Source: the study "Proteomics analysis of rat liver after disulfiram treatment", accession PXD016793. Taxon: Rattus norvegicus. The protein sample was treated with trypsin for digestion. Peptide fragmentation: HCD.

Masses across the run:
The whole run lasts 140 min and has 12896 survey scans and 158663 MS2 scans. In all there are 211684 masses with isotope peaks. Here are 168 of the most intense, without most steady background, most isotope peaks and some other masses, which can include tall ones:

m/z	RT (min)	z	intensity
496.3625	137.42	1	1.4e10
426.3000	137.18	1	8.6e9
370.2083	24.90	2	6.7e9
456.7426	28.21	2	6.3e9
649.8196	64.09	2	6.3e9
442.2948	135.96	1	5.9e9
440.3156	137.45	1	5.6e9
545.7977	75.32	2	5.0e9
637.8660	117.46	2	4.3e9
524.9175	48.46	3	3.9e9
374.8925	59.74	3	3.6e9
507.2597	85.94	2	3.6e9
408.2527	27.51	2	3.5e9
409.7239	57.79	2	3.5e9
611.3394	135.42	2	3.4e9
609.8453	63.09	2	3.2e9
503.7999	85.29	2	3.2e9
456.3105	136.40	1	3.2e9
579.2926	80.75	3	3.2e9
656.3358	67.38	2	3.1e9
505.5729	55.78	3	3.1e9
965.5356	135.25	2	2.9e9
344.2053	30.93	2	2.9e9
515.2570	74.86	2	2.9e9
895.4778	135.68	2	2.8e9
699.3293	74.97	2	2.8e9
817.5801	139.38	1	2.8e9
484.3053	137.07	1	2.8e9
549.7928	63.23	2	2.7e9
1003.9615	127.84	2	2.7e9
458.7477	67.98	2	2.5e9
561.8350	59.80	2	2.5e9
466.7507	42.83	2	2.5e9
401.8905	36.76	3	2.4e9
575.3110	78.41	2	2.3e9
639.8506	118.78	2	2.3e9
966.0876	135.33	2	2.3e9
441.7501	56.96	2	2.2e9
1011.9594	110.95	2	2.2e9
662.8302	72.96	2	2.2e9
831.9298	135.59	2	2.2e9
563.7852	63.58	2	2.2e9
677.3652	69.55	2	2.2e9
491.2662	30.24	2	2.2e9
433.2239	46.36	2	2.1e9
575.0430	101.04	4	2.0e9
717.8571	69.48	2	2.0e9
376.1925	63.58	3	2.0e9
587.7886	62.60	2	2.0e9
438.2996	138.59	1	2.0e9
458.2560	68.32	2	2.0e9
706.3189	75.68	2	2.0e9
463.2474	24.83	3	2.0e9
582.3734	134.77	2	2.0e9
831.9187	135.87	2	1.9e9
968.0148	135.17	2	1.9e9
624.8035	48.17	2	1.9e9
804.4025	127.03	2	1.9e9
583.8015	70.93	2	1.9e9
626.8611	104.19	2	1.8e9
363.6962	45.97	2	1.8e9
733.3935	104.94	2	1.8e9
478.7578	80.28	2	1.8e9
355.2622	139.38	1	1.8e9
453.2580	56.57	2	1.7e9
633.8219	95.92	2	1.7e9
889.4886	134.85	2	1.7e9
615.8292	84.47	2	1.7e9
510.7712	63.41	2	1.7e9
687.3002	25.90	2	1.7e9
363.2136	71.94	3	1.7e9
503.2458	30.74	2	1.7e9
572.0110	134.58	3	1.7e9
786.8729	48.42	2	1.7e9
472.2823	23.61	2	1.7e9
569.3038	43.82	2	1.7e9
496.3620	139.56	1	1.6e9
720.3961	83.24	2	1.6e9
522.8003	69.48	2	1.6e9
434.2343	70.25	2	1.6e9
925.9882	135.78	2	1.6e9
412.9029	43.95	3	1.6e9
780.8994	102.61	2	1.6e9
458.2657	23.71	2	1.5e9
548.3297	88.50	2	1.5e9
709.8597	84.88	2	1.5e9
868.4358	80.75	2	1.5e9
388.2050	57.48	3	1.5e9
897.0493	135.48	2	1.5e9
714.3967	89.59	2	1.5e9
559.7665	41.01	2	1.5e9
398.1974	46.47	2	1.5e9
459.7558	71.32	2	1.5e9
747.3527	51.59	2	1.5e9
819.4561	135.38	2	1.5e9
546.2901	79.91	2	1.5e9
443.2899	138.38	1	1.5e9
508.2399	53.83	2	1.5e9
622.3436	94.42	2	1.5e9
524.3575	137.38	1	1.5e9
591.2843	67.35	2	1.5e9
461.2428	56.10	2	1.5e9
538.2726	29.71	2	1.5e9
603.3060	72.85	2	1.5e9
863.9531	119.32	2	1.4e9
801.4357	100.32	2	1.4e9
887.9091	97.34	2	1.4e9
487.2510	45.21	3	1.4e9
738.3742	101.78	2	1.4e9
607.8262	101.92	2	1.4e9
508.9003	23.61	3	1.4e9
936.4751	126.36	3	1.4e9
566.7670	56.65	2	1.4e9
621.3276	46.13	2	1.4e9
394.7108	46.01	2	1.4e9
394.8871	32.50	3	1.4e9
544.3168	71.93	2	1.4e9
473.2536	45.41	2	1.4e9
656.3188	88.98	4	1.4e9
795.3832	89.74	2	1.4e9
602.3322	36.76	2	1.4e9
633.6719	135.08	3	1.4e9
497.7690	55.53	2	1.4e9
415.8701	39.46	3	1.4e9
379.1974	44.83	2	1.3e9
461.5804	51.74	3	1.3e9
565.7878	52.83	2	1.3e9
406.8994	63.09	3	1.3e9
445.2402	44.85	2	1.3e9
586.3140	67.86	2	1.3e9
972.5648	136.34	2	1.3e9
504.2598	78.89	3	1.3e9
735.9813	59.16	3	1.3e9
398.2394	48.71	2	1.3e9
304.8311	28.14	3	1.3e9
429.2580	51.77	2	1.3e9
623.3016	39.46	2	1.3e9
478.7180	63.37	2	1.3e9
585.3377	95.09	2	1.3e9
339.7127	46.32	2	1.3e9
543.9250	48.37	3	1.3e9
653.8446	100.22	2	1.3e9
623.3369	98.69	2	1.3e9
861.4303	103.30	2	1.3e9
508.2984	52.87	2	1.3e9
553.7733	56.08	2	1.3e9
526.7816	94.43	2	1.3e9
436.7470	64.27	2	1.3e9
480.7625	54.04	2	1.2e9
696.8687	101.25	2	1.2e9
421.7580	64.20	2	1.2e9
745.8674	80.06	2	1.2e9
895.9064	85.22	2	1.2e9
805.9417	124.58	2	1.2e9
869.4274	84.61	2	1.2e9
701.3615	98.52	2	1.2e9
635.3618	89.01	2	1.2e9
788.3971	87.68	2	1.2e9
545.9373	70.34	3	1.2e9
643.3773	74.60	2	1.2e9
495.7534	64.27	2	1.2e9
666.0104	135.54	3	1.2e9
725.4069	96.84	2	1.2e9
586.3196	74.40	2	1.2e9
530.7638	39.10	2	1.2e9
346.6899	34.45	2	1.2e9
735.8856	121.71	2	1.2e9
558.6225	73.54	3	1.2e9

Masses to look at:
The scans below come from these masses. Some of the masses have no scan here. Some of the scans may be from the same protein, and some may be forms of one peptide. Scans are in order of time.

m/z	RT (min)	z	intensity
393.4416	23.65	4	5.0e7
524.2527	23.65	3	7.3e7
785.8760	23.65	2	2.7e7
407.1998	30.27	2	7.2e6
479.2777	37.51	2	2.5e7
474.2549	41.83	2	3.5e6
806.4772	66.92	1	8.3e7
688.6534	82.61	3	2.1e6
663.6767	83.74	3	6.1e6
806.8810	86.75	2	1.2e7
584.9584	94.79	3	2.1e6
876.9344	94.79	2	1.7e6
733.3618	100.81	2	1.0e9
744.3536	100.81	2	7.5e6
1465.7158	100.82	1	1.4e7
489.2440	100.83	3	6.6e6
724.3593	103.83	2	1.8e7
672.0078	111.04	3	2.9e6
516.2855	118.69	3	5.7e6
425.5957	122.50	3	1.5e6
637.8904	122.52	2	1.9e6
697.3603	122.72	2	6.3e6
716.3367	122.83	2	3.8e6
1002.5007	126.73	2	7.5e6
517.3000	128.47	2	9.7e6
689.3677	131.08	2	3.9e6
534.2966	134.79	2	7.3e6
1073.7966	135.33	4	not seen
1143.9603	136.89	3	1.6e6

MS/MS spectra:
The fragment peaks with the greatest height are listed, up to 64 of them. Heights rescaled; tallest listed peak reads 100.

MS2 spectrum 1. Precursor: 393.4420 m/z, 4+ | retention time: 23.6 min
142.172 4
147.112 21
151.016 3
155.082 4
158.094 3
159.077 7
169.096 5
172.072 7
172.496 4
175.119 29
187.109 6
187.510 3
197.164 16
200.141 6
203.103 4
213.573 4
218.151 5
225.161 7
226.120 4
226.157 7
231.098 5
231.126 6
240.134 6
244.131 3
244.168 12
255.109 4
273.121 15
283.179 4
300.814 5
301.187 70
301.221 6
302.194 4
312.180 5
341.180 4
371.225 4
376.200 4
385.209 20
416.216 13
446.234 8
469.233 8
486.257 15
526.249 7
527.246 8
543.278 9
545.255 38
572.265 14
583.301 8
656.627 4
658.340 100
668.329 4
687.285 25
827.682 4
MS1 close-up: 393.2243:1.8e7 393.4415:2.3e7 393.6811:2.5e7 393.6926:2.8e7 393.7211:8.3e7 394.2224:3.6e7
Matched peaks: y1 +K at 147.112; y2 +A at 218.151; y4 +NN at 446.234; y5 +H at 583.301; b2 +TG at 159.077; b3 +N at 273.121; y2-H2O at 200.141; b3-H2O at 255.109; b5-H2O at 469.233
Likeliest peptide: TGNLTEEDKHNNAK, good, 90%
From: Plastin-3 (Pls3, Q63598)

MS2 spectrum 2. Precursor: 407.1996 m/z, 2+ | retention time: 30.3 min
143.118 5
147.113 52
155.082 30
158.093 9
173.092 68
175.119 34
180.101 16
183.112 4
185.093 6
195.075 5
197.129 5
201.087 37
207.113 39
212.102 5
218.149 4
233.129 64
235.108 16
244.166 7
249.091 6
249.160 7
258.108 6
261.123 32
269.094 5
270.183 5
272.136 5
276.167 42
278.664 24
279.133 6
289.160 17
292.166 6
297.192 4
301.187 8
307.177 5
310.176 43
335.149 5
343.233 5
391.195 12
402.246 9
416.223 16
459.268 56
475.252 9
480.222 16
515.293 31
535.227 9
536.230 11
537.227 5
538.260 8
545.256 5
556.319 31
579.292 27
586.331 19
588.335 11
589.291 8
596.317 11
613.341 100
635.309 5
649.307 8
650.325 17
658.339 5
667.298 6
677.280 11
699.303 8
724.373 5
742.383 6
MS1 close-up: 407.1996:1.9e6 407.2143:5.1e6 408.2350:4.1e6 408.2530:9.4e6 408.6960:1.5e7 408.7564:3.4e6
Matched peaks: y1 +R at 175.119; y4 +SM(ox)A at 480.222; y5 +V at 579.292; y6 +A at 650.325; b2 +YA at 235.108; y1-NH3 at 158.093; y4-CH4SO at 416.223; y5-CH4SO at 515.293; y6-CH4SO at 586.331; a2 at 207.113
Likeliest peptide: YAVSM(ox)AR, fair, 75%
From: Plastin-3 (Pls3, Q63598), if the peptide is right
Likely interfering peptide: AEGPGLNR (2+), giving b2 at 201.087; b3 at 258.108; y2 at 289.160; y3 at 402.246; y4 at 459.268; y5 at 556.319; y6 at 613.341; y7 at 742.383

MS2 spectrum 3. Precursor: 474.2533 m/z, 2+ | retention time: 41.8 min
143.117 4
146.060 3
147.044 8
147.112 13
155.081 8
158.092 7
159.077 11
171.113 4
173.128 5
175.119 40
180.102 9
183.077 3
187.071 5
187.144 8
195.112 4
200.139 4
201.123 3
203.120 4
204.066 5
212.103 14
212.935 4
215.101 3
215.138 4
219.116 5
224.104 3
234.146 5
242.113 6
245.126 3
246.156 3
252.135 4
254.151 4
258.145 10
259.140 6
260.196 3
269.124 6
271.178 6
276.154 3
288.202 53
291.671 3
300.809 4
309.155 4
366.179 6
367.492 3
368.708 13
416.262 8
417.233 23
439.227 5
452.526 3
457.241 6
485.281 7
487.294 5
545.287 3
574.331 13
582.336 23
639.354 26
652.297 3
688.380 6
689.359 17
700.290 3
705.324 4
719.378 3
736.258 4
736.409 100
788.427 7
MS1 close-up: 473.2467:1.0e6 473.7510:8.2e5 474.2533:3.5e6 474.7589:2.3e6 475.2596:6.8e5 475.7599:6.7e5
Matched peaks: y1 +R at 175.119; y4 +PVN at 485.281; y5 +P at 582.336; y5²⁺ at 291.671; y6 +G at 639.354; y7 +P at 736.409; y7²⁺ at 368.708; y8²⁺ +P at 417.233; b3 +GGP at 212.103; b4 +P at 309.155; b5 +G at 366.179; y1-NH3 at 158.092; y7-NH3 at 719.378; internal GP at 155.081; internal PP at 195.112; internal GPP at 252.135
Likeliest peptide: GGPPGPPVNR, good, 90%
From: Eukaryotic translation initiation factor 4 gamma 1 (Eif4g1, D3ZU13)

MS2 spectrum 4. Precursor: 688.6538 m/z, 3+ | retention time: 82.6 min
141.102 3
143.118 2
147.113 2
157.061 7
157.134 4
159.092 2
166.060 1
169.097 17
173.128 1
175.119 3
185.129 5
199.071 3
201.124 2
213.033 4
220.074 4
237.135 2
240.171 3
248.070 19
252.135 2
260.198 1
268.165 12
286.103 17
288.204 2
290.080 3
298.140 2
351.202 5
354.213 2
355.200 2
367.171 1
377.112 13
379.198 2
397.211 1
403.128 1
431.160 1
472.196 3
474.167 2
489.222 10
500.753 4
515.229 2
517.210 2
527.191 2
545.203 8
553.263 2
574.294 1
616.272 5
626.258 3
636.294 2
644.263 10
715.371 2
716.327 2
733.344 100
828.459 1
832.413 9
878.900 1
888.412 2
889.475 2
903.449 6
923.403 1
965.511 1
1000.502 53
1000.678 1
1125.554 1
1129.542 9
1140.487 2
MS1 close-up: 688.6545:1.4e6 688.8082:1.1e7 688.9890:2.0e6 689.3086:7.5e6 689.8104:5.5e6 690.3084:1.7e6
Matched peaks: none made
Likeliest peptide: unassigned

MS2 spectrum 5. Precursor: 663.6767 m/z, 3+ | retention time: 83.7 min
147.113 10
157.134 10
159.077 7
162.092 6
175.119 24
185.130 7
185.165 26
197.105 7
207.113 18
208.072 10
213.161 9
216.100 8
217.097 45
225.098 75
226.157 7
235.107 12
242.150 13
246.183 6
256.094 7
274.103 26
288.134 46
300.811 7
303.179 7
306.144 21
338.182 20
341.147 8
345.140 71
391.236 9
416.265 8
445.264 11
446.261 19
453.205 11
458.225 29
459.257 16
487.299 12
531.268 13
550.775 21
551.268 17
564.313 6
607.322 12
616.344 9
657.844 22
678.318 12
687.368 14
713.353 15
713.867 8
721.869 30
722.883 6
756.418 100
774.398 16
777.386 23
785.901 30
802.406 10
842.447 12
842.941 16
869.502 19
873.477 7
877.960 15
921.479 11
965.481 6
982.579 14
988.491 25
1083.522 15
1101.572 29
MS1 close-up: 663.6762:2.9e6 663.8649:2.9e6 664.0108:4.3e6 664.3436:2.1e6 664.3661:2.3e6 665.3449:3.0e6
Matched peaks: y1 +R at 175.119; y3 +NR at 445.264; y9²⁺ at 550.775; y10²⁺ +L at 607.322; y11²⁺ +T at 657.844; y12²⁺ +Q at 721.869; y13²⁺ +Q at 785.901; y14²⁺ +L at 842.447; y15²⁺ +A at 877.960; y16²⁺ +S at 921.479; b2 +FS at 235.107; b3 +A at 306.144; y9-NH3 at 1083.522; y12-NH3²⁺ at 713.353; y13-NH3²⁺ at 777.386; b2-H2O at 217.097; b3-H2O at 288.134; a2 at 207.113; internal ENT at 345.140
Likeliest peptide: FSALQQTLPVENTDNRR, firm, 99%
From: Eukaryotic translation initiation factor 4 gamma 1 (Eif4g1, D3ZU13)

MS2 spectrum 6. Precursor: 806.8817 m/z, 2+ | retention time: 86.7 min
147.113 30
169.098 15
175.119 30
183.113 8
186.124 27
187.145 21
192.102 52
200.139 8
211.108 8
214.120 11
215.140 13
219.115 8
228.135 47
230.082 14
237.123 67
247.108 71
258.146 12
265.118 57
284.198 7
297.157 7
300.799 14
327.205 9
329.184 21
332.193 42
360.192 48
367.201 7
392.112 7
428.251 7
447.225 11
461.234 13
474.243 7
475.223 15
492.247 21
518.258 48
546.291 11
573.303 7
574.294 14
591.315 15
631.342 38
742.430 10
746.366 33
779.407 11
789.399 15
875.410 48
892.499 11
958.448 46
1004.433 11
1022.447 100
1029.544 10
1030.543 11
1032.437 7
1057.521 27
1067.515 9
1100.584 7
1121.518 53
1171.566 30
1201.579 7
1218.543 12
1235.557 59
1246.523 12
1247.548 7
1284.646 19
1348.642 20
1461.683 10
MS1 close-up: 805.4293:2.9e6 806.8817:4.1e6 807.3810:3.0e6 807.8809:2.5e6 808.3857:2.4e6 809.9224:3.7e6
Matched peaks: y1 +K at 147.113; y3 +GQ at 332.193; y4 +E at 461.234; y5 +G at 518.258; y6 +L at 631.342; y7 +D at 746.366; y8 +E at 875.410; y9 +M(ox) at 1022.447; y10 +V at 1121.518; y11 +N at 1235.557; y12 +L at 1348.642; b2 +YT at 265.118; b4 +LN at 492.247; b5 +V at 591.315; y2-NH3 at 258.146; y9-CH4SO at 958.448; y9-H2O at 1004.433; y10-CH4SO at 1057.521; y11-CH4SO at 1171.566; y11-NH3 at 1218.543; y12-CH4SO at 1284.646; b2-H2O at 247.108; b3-H2O at 360.192; b4-NH3 at 475.223; b5-H2O at 573.303; a2 at 237.123; internal NV-CO at 186.124; internal TL-CO at 187.145; internal LN-CO at 200.139; internal NV at 214.120; internal TL at 215.140; internal LN at 228.135; internal LNV at 327.205; internal TLN at 329.184; internal M(ox)ED at 392.112; internal TLNV at 428.251
Likeliest peptide: YTLNVM(ox)EDLGEGQK, firm, 99%
From: Plastin-3 (Pls3, Q63598)

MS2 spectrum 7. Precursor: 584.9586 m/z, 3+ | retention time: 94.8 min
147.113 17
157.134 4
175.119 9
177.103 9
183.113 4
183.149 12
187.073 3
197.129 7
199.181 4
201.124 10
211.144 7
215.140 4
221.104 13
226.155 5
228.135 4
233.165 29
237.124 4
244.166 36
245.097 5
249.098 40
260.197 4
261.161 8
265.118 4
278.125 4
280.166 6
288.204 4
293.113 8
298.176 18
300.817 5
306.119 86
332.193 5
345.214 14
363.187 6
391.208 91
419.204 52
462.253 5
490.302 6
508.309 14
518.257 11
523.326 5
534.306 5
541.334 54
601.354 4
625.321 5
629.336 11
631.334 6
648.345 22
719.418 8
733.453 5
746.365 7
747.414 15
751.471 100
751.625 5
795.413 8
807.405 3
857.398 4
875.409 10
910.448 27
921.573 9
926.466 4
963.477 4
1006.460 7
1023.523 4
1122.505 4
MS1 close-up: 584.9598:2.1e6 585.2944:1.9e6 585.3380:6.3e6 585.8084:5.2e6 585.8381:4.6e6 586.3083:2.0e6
Compared with scan 6, this peptide measures about 140.11 Da heavier. The peaks in common include scan 6's y1, y3, y5, y6, y7 and y8.
Matched peaks: y1 +K at 147.113; y3 +GQ at 332.193; y5 +GE at 518.257; y6 +L at 631.334; y7 +D at 746.365; y8 +E at 875.409; y9 +M at 1006.460; b4 at 534.306; b5 +N at 648.345; b6 +V at 747.414; b9 +MED at 1122.505; y8-H2O at 857.398; a6 at 719.418
Likeliest peptide: RYTLNVMEDLGEGQK, good, 90%
From: Plastin-3 (Pls3, Q63598)

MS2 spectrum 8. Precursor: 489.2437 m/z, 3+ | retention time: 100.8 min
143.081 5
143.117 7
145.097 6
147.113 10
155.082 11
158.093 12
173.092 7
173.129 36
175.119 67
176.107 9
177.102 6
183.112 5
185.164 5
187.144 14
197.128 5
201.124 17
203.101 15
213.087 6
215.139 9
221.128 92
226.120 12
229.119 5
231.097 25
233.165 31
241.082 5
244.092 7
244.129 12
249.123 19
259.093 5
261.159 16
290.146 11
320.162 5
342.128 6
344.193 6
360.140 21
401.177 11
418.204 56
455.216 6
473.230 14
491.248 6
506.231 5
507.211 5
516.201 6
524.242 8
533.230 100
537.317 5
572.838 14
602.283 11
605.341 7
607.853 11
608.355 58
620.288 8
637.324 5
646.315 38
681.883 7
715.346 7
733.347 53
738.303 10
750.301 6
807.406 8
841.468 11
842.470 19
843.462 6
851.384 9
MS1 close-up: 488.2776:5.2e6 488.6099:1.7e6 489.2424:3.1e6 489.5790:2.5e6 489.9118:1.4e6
Matched peaks: y1 +R at 175.119; y2 +D at 290.146; y3 +Q at 418.204; y4 +D at 533.230; y5 +L at 646.315; y6 +S at 733.347; b2 +FL at 261.159; b4 +TE at 491.248; b5 +E at 620.288; y1-NH3 at 158.093; y3-NH3 at 401.177; y4-NH3 at 516.201; b3-H2O at 344.193; b5-H2O at 602.283; a2 at 233.165; internal LS-CO at 173.129; internal LS-H2O at 183.112; internal LT-CO at 187.144; internal LT-H2O at 197.128; internal LS at 201.124; internal TE-CO at 203.101; internal TE-H2O at 213.087; internal LT at 215.139; internal LD at 229.119; internal TE at 231.097; internal EE-H2O at 241.082; internal DQ at 244.092; internal EE at 259.093; internal TEE-H2O at 342.128; internal TEE at 360.140
Likeliest peptide: FLTEELSLDQDR, firm, 99%
From: D-dopachrome decarboxylase (Ddt, P80254)

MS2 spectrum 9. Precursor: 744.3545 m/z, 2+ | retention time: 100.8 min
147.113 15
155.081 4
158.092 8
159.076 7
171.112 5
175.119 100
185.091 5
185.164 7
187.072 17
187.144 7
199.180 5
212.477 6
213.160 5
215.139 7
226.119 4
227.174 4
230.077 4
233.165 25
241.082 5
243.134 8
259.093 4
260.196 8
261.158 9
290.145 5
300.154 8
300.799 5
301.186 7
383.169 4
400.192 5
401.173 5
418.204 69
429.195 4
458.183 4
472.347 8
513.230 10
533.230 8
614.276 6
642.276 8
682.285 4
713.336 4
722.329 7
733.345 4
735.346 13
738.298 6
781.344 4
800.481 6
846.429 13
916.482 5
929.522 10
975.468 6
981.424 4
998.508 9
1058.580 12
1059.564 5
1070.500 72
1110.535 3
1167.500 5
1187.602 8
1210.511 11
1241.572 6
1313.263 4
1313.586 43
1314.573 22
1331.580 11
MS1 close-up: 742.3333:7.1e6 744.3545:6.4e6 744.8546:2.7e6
Against scan 8, the neutral mass is about 21.99 Da heavier. The peaks in common include scan 8's b2, y1, y2, y3, y4 and y6. Moved by the same mass: that scan's b4 to 513.230, b5 to 642.276.
Matched peaks: y1 +R at 175.119; y2 +D at 290.145; y3 +Q at 418.204; y4 +D at 533.230; y6 +SL at 733.345; y7 +L at 846.429; y8 +E at 975.468; y10²⁺ +TE(na) at 614.276; b2 +FL at 261.158; b4 +TE(na) at 513.230; b5 +E at 642.276; b9 at 1070.500; b11 +QD at 1313.586; y1-NH3 at 158.092; y3-H2O at 400.192; y3-NH3 at 401.173; y10-NH3 at 1210.511; a2 at 233.165; prec-H2O²⁺ at 735.346; internal LT-CO at 187.144; internal LT at 215.139; internal EL at 243.134
Likeliest peptide: FLTEELSLDQDR with a sodium ion in place of a proton (+21.982 Da); the site is not settled, good, 90%
From: D-dopachrome decarboxylase (Ddt, P80254)

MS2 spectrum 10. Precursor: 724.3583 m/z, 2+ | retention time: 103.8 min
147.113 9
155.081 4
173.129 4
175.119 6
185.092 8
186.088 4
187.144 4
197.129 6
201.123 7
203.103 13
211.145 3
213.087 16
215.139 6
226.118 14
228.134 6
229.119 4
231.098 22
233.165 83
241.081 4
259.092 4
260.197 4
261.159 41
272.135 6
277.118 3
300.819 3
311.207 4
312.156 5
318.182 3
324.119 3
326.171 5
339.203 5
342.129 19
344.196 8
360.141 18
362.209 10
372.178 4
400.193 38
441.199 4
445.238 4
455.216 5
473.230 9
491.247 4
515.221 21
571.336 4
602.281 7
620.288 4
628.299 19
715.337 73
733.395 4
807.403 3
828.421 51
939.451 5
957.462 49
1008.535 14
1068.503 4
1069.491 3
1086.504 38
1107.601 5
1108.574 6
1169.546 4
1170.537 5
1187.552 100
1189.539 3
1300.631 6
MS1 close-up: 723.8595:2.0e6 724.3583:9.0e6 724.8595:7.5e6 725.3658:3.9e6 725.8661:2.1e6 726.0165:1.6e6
Against scan 8, the neutral mass is about 18.01 Da lighter. Recurring here: scan 8's b2, b4, b5 and y1. Moved by the same mass: scan 8's y2 to 272.135, y3 to 400.193, y4 to 515.221, y5 to 628.299, y6 to 715.337.
Matched peaks: y1 +R at 175.119; y2 +D(-h2o) at 272.135; y3 +Q at 400.193; y4 +D at 515.221; y5 +L at 628.299; y6 +S at 715.337; y7 +L at 828.421; y8 +E at 957.462; y9 +E at 1086.504; y10 +T at 1187.552; y11 +L at 1300.631; b2 +FL at 261.159; b3 +T at 362.209; b4 +E at 491.247; b5 +E at 620.288; y8-H2O at 939.451; y9-H2O at 1068.503; y10-H2O at 1169.546; b3-H2O at 344.196; b5-H2O at 602.281; a2 at 233.165; internal LS-CO at 173.129; internal LT-CO at 187.144; internal LT-H2O at 197.129; internal LS at 201.123; internal TE-CO at 203.103; internal TE-H2O at 213.087; internal LT at 215.139; internal LD at 229.119; internal TE at 231.098; internal EE-H2O at 241.081; internal EE at 259.092; internal TEE-H2O at 342.129; internal TEE at 360.141; internal EEL at 372.178
Likeliest peptide: FLTEELSLDQD(-h2o)R, good, 90%
From: D-dopachrome decarboxylase (Ddt, P80254)

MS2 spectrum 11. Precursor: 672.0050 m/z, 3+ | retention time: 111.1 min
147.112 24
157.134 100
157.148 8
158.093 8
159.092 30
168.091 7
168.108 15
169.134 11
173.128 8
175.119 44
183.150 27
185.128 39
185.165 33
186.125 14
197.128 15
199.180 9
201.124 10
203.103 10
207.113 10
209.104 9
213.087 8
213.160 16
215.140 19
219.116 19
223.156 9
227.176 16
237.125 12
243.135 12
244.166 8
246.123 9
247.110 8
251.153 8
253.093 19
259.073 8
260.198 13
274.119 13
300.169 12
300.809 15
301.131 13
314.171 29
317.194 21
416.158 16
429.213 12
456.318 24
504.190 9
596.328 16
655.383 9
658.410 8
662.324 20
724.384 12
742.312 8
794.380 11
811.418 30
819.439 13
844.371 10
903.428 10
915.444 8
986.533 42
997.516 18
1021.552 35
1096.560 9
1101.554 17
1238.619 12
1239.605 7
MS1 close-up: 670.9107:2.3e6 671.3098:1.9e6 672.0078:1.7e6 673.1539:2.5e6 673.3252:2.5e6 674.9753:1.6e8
Matched peaks: y1 +K at 147.112; y2 +L at 260.198; y4 +PV at 456.318; y6 +TT at 658.410; y9 +PAC(cam) at 986.533; y10 +D at 1101.554; y11 +H at 1238.619; y13²⁺ +WY at 794.380; y15²⁺ +EL at 915.444; b2 +AI at 185.128; b3 +E at 314.171; a2 at 157.134; internal YHD at 416.158; internal ELW at 429.213; imm(W) at 159.092
Likeliest peptide: AIELWYHDPAC(cam)TTPVLK, good, 90%
From: Exportin 7 (Xpo7, F1LQM9)

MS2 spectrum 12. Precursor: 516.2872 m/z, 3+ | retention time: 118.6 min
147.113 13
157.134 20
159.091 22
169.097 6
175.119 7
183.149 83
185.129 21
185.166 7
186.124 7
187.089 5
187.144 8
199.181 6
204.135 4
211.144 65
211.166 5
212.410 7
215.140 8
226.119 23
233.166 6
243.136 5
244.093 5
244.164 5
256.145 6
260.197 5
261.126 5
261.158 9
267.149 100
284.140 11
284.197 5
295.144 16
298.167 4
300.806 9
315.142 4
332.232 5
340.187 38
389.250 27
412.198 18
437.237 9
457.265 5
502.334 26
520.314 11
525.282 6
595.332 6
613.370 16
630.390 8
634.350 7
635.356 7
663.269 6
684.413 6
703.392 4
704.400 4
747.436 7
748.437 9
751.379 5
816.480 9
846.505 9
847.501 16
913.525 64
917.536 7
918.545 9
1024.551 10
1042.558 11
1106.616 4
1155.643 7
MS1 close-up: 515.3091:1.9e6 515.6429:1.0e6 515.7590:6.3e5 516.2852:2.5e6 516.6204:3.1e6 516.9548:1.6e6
Matched peaks: y1 +K at 147.113; y2 +K(cam) at 332.232; y3 +G at 389.250; y4 +I at 502.334; y5 +Q at 630.390; y6 +W at 816.480; y7 +P at 913.525; y7²⁺ at 457.265; y8 +E at 1042.558; y9 +L at 1155.643; b2 +FF at 295.144; y5-NH3 at 613.370; y8-H2O at 1024.551; a2 at 267.149; internal PLE at 340.187; internal PWQ at 412.198; internal PLEP at 437.237; internal PWQI at 525.282; internal PLEPWQ at 751.379; imm(W) at 159.091
Likeliest peptide: FFPLEPWQIGK(cam)K, fair, 70%
From: D-dopachrome decarboxylase (Ddt, P80254), if the peptide is right

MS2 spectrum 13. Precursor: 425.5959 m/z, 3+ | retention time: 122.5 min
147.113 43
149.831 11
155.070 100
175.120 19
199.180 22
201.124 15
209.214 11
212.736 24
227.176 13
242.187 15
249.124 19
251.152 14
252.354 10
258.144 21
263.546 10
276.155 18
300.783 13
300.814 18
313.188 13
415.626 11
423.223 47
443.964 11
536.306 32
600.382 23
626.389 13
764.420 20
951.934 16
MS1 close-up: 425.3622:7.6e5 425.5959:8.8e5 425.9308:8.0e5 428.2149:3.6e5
Matched peaks: y1 +K at 147.113; y2 +E at 276.155; y3 +F at 423.223; y4 +I at 536.306; y6 +DL at 764.420; b2 +LK at 242.187; b6 at 626.389; y2-H2O at 258.144
Likeliest peptide: LKGVIDLIFEK, firm, 99%
From: Eukaryotic translation initiation factor 4 gamma 1 (Eif4g1, D3ZU13)

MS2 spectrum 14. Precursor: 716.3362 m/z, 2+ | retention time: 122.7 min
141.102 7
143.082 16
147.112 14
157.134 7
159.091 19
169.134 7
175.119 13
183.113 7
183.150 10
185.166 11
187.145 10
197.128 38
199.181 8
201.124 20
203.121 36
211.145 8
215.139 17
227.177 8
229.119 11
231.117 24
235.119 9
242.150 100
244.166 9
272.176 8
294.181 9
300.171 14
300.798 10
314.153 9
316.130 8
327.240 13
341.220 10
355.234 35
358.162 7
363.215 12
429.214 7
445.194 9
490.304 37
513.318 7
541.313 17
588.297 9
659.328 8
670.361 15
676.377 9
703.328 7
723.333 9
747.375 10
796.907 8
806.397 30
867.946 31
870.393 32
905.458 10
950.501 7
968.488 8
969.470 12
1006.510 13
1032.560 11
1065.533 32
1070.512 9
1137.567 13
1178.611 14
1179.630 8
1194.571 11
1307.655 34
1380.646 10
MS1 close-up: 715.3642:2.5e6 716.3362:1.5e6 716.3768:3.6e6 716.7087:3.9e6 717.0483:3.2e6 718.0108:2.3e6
Matched peaks: y1 +R at 175.119; y6 at 723.333; y7 +F at 870.393; y8 +V at 969.470; y9 +T at 1070.512; b2 +MV at 231.117; y5-CH4SO at 588.297; y6-CH4SO at 659.328; y7-CH4SO at 806.397; y9-CH4SO at 1006.510; b4-H2O at 445.194; a2 at 203.121
Likeliest peptide: MVMTVFAC(cam)LM(ox)GR, good, 90%
From: Plastin-3 (Pls3, Q63598)

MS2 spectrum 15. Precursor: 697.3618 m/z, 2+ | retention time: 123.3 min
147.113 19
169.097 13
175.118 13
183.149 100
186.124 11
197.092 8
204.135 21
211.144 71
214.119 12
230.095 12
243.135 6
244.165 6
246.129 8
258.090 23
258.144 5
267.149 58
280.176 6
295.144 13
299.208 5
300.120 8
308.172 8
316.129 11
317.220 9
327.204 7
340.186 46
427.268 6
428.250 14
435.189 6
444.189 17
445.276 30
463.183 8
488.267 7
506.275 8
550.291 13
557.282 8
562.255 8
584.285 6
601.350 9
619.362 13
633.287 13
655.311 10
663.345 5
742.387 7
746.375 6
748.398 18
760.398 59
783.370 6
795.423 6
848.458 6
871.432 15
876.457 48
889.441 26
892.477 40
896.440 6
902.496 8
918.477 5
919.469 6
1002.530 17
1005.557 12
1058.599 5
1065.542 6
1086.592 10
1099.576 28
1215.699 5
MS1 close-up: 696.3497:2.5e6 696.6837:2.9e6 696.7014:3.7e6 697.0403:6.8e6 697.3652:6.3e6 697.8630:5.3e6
Matched peaks: y1 +K at 147.113; y2 +G at 204.135; y3 +I at 317.220; y4 +Q at 445.276; y5 +W(diox) at 663.345; y6 +P at 760.398; y7 +E at 889.441; y8 +L at 1002.530; y9 +P at 1099.576; y9²⁺ at 550.291; b2 +FF at 295.144; y2-H2O at 186.124; y3-H2O at 299.208; y4-H2O at 427.268; y4-NH3 at 428.250; y7-H2O at 871.432; a2 at 267.149; internal PLE at 340.186; internal PW(diox)Q at 444.189; internal PLEPW(diox) at 655.311; internal PLEPW(diox)Q at 783.370
Likeliest peptide: FFPLEPW(diox)QIGK, good, 90%
From: D-dopachrome decarboxylase (Ddt, P80254)

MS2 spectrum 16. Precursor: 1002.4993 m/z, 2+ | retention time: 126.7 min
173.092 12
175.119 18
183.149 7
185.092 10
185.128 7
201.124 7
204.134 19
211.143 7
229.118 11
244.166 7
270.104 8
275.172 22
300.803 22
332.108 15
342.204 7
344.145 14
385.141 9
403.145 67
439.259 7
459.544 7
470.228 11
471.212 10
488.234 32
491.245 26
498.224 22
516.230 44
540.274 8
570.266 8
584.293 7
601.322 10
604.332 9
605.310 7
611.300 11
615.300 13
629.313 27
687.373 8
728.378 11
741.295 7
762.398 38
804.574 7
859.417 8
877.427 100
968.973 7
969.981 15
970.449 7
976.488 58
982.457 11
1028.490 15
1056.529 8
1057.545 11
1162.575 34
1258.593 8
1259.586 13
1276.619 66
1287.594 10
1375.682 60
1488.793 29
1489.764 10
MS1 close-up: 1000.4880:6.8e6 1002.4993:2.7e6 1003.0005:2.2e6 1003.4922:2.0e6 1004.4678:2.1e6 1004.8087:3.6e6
Matched peaks: y2 +GK at 204.134; y3 +A at 275.172; y5 +SE at 491.245; y6 +L at 604.332; y8 +GT at 762.398; y9 +N(deam) at 877.427; y10 +V at 976.488; y11 +W at 1162.575; y12 +N at 1276.619; y13 +V at 1375.682; b2 +AT at 173.092; b4 +DD at 403.145; b5 +I at 516.230; b6 +I at 629.313; b7 +V at 728.378; b9 +NW at 1028.490; y7-H2O at 687.373; y9-H2O at 859.417; y12-H2O at 1258.593; y12-NH3 at 1259.586; b3-H2O at 270.104; b4-H2O at 385.141; b5-H2O at 498.224; b6-H2O at 611.300; a5 at 488.234; a6 at 601.322; internal LS at 201.124; internal DI at 229.118; internal TDD at 332.108; internal DII at 342.204; internal DDI at 344.145
Likeliest peptide: ATDDIIVNWVN(deam)GTLSEAGK, firm, 99%
From: Plastin-3 (Pls3, Q63598)

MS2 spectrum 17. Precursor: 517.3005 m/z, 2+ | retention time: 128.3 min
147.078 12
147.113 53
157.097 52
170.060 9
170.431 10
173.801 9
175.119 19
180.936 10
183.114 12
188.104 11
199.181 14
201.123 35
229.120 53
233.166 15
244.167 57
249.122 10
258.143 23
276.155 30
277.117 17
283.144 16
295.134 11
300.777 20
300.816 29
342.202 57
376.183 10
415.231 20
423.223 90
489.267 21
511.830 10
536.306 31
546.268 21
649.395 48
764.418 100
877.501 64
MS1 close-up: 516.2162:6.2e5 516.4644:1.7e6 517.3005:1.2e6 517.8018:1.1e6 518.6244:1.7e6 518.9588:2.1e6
Against scan 13, this peptide measures about 241.18 Da lighter. Shared peaks include that scan's y1, y2, y3, y4 and y6.
Matched peaks: y1 +K at 147.113; y2 +E at 276.155; y3 +F at 423.223; y4 +I at 536.306; y5 +L at 649.395; y6 +D at 764.418; y7 +I at 877.501; b2 +GV at 157.097; y2-H2O at 258.143; internal ID-CO at 201.123; internal ID at 229.120; internal FE-CO at 249.122; internal FE at 277.117; internal IDL at 342.202; internal DLIF at 489.267
Likeliest peptide: GVIDLIFEK, firm, 99%
From: Eukaryotic translation initiation factor 4 gamma 1 (Eif4g1, D3ZU13)

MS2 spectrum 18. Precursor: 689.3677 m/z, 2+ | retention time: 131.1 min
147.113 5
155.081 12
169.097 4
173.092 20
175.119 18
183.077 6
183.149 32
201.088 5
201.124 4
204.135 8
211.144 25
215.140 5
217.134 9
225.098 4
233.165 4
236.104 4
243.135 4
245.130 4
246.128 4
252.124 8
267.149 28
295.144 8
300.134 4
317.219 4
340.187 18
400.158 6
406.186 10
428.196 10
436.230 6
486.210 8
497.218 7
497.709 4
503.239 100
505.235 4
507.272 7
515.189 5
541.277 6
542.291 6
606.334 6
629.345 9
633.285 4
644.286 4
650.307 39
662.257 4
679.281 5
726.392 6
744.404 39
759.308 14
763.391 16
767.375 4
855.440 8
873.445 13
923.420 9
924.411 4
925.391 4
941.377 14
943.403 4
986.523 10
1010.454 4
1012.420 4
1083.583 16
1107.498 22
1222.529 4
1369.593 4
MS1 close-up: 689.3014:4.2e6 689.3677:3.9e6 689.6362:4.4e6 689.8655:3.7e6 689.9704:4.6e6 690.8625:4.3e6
Compared with scan 15, this peptide measures about 15.99 Da lighter. The peaks in common include that scan's b2, y1, y2 and y3. Moved by the same mass, divided by the ion's charge: scan 15's y6 to 744.404, y7 to 873.445, y8 to 986.523, y9 to 1083.583, y9²⁺ to 542.291.
Matched peaks: y1 +K at 147.113; y2 +G at 204.135; y3 +I at 317.219; y6 +PW(ox)Q at 744.404; y7 +E at 873.445; y8 +L at 986.523; y9 +P at 1083.583; y9²⁺ at 542.291; b2 +FF at 295.144; y7-H2O at 855.440; a2 at 267.149; internal PLE at 340.187; internal PW(ox)Q at 428.196; internal PW(ox)QI at 541.277; internal PLEPW(ox)Q at 767.375
Likeliest peptide: FFPLEPW(ox)QIGK, tentative, 55%; else FFPLEP(ox)WQIGK, speculative, 20%
Same sequence; the site is what is uncertain.
From: D-dopachrome decarboxylase (Ddt, P80254), if the peptide is right

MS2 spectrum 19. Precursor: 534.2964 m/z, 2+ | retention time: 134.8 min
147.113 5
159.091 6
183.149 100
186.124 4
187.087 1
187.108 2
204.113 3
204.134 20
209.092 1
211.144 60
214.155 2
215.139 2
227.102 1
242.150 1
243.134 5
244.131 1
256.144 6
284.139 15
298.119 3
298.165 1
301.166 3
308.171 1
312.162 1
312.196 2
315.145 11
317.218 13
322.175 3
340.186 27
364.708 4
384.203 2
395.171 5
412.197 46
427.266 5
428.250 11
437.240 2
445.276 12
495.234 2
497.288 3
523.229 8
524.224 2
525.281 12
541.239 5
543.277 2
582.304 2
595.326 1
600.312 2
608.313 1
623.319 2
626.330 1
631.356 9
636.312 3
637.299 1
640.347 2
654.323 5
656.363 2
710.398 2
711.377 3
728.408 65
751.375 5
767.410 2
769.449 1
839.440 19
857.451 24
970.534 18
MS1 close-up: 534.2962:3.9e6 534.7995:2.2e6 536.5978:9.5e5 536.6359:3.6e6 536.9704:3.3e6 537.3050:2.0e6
Relative to scan 15, the neutral mass is about 326.13 Da lighter. The peaks in common include scan 15's y1, y2, y3 and y4.
Matched peaks: y1 +K at 147.113; y2 +G at 204.134; y3 +I at 317.218; y4 +Q at 445.276; y5 +W at 631.356; y6 +P at 728.408; y6²⁺ at 364.708; y7 +E at 857.451; y8 +L at 970.534; b2 +PL at 211.144; b3 +E at 340.186; b4 +P at 437.240; b5 +W at 623.319; b6 +Q at 751.375; y2-H2O at 186.124; y2-NH3 at 187.108; y4-H2O at 427.266; y4-NH3 at 428.250; y6-NH3 at 711.377; y7-H2O at 839.440; b3-H2O at 322.175; a2 at 183.149; a5 at 595.326; internal EP-H2O at 209.092; internal QI-CO at 214.155; internal LE-CO at 215.139; internal EP at 227.102; internal QI at 242.150; internal LE at 243.134; internal PW-CO at 256.144; internal PW at 284.139; internal WQ at 315.145; internal PWQ at 412.197; internal PWQI at 525.281; internal EPWQ at 541.239; internal PWQIG at 582.304; imm(W) at 159.091
Likeliest peptide: PLEPWQIGK, firm, 99%
From: D-dopachrome decarboxylase (Ddt, P80254)

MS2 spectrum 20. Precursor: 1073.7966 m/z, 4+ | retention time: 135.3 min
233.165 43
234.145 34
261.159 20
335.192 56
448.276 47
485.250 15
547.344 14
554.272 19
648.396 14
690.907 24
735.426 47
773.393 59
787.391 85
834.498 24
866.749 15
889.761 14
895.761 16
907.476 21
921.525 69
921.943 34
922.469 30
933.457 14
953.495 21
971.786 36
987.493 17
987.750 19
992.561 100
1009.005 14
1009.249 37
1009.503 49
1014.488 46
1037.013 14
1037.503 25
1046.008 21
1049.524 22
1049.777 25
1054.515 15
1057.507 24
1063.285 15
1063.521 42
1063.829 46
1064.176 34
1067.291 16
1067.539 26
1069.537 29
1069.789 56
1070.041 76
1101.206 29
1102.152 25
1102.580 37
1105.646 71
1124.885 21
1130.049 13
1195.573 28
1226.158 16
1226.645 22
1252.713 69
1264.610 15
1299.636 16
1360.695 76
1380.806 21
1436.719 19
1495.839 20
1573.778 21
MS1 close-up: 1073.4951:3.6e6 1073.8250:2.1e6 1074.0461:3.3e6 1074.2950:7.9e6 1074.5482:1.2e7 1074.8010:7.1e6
Matched peaks: none made
Likeliest peptide: no confident match

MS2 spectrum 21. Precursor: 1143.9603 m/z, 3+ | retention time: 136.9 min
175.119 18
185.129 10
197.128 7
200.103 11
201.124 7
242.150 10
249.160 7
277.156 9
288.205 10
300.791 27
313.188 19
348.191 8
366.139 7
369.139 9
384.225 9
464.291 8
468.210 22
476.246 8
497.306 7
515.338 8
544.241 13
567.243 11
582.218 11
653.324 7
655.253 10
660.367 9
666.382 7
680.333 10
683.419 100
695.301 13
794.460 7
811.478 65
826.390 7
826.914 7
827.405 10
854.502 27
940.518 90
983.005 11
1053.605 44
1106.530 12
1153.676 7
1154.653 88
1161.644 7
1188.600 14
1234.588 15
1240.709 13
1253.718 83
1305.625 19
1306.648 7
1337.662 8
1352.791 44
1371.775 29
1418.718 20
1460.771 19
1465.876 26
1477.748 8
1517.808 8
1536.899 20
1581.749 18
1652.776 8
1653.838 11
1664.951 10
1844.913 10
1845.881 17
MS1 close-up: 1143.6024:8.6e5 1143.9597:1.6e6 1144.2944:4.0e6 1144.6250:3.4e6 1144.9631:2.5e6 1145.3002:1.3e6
Matched peaks: y1 +R at 175.119; y2 +L at 288.205; y4 +NL at 515.338; y6 +PA at 683.419; y7 +Q at 811.478; y8 +E at 940.518; y9 +L at 1053.605; y10 +T at 1154.653; y11 +V at 1253.718; y12 +V at 1352.791; y13 +L at 1465.876; y14 +A at 1536.899; y15 +Q at 1664.951; b2 +YL at 277.156; b9 at 1106.530; b10 +Q at 1234.588; b11 +A at 1305.625; b11²⁺ at 653.324; b12 +L at 1418.718; b13 +Y at 1581.749; b14²⁺ +A at 826.914; b17²⁺ +LQA at 983.005; y6-NH3 at 666.382; y7-NH3 at 794.460; y21-H2O²⁺ at 1153.676; a2 at 249.160; internal AL at 185.129; internal QA at 200.103; internal LS at 201.124; internal LQ at 242.150; internal LQA at 313.188; internal ALY at 348.191; internal ALQA at 384.225
Likeliest peptide: YLSDEQKELQALYALQALVVTLEQPANLLR, firm, 99%
From: Eukaryotic translation initiation factor 4 gamma 1 (Eif4g1, D3ZU13)

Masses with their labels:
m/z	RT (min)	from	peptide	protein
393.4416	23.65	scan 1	TGNLTEEDKHNNAK	Pls3
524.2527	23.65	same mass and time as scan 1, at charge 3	TGNLTEEDKHNNAK	Pls3
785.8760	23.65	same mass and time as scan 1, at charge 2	TGNLTEEDKHNNAK	Pls3
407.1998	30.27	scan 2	YAVSM(ox)AR (uncertain)	Pls3, if the peptide is right
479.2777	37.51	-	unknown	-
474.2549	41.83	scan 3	GGPPGPPVNR	Eif4g1
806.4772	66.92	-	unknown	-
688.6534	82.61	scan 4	unknown	-
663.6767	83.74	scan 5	FSALQQTLPVENTDNRR	Eif4g1
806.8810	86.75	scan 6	YTLNVM(ox)EDLGEGQK	Pls3
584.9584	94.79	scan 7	RYTLNVMEDLGEGQK	Pls3
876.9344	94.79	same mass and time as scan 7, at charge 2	RYTLNVMEDLGEGQK	Pls3
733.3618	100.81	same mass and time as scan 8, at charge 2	FLTEELSLDQDR	Ddt
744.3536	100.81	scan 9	FLTEELSLDQDR + a sodium ion in place of a proton (+21.982 Da) (site open)	Ddt
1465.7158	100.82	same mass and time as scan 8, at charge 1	FLTEELSLDQDR	Ddt
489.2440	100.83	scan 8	FLTEELSLDQDR	Ddt
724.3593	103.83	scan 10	FLTEELSLDQD(-h2o)R	Ddt
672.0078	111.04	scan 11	AIELWYHDPAC(cam)TTPVLK	Xpo7
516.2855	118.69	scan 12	FFPLEPWQIGK(cam)K (uncertain)	Ddt, if the peptide is right
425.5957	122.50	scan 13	LKGVIDLIFEK	Eif4g1
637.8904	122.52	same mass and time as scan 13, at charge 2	LKGVIDLIFEK	Eif4g1
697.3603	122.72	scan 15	FFPLEPW(diox)QIGK	Ddt
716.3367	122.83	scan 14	MVMTVFAC(cam)LM(ox)GR	Pls3
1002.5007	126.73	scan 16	ATDDIIVNWVN(deam)GTLSEAGK	Pls3
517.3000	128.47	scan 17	GVIDLIFEK	Eif4g1
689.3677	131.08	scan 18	FFPLEPW(ox)QIGK (uncertain)	Ddt, if the peptide is right
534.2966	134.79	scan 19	PLEPWQIGK	Ddt
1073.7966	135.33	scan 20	unknown	-
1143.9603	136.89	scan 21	YLSDEQKELQALYALQALVVTLEQPANLLR	Eif4g1

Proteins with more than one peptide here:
- Scans 1, 6, 7, 14 and 16: 5 peptides of Plastin-3 (Pls3, Q63598). These scans cover residues 504-537, 574-587 and 614-625 of its 630 residues. Scan 2 may belong here too.
- Scans 3, 5, 13, 17 and 21: 5 peptides of Eukaryotic translation initiation factor 4 gamma 1 (Eif4g1, D3ZU13). These scans cover residues 797-807, 1036-1045, 1124-1140 and 1513-1542 of its 1599 residues.
- Scans 8, 9, 10, 15 and 19: 3 peptides of D-dopachrome decarboxylase (Ddt, P80254). These scans cover residues 84-95 and 100-110 of its 118 residues. Scans 12 and 18 may belong here too.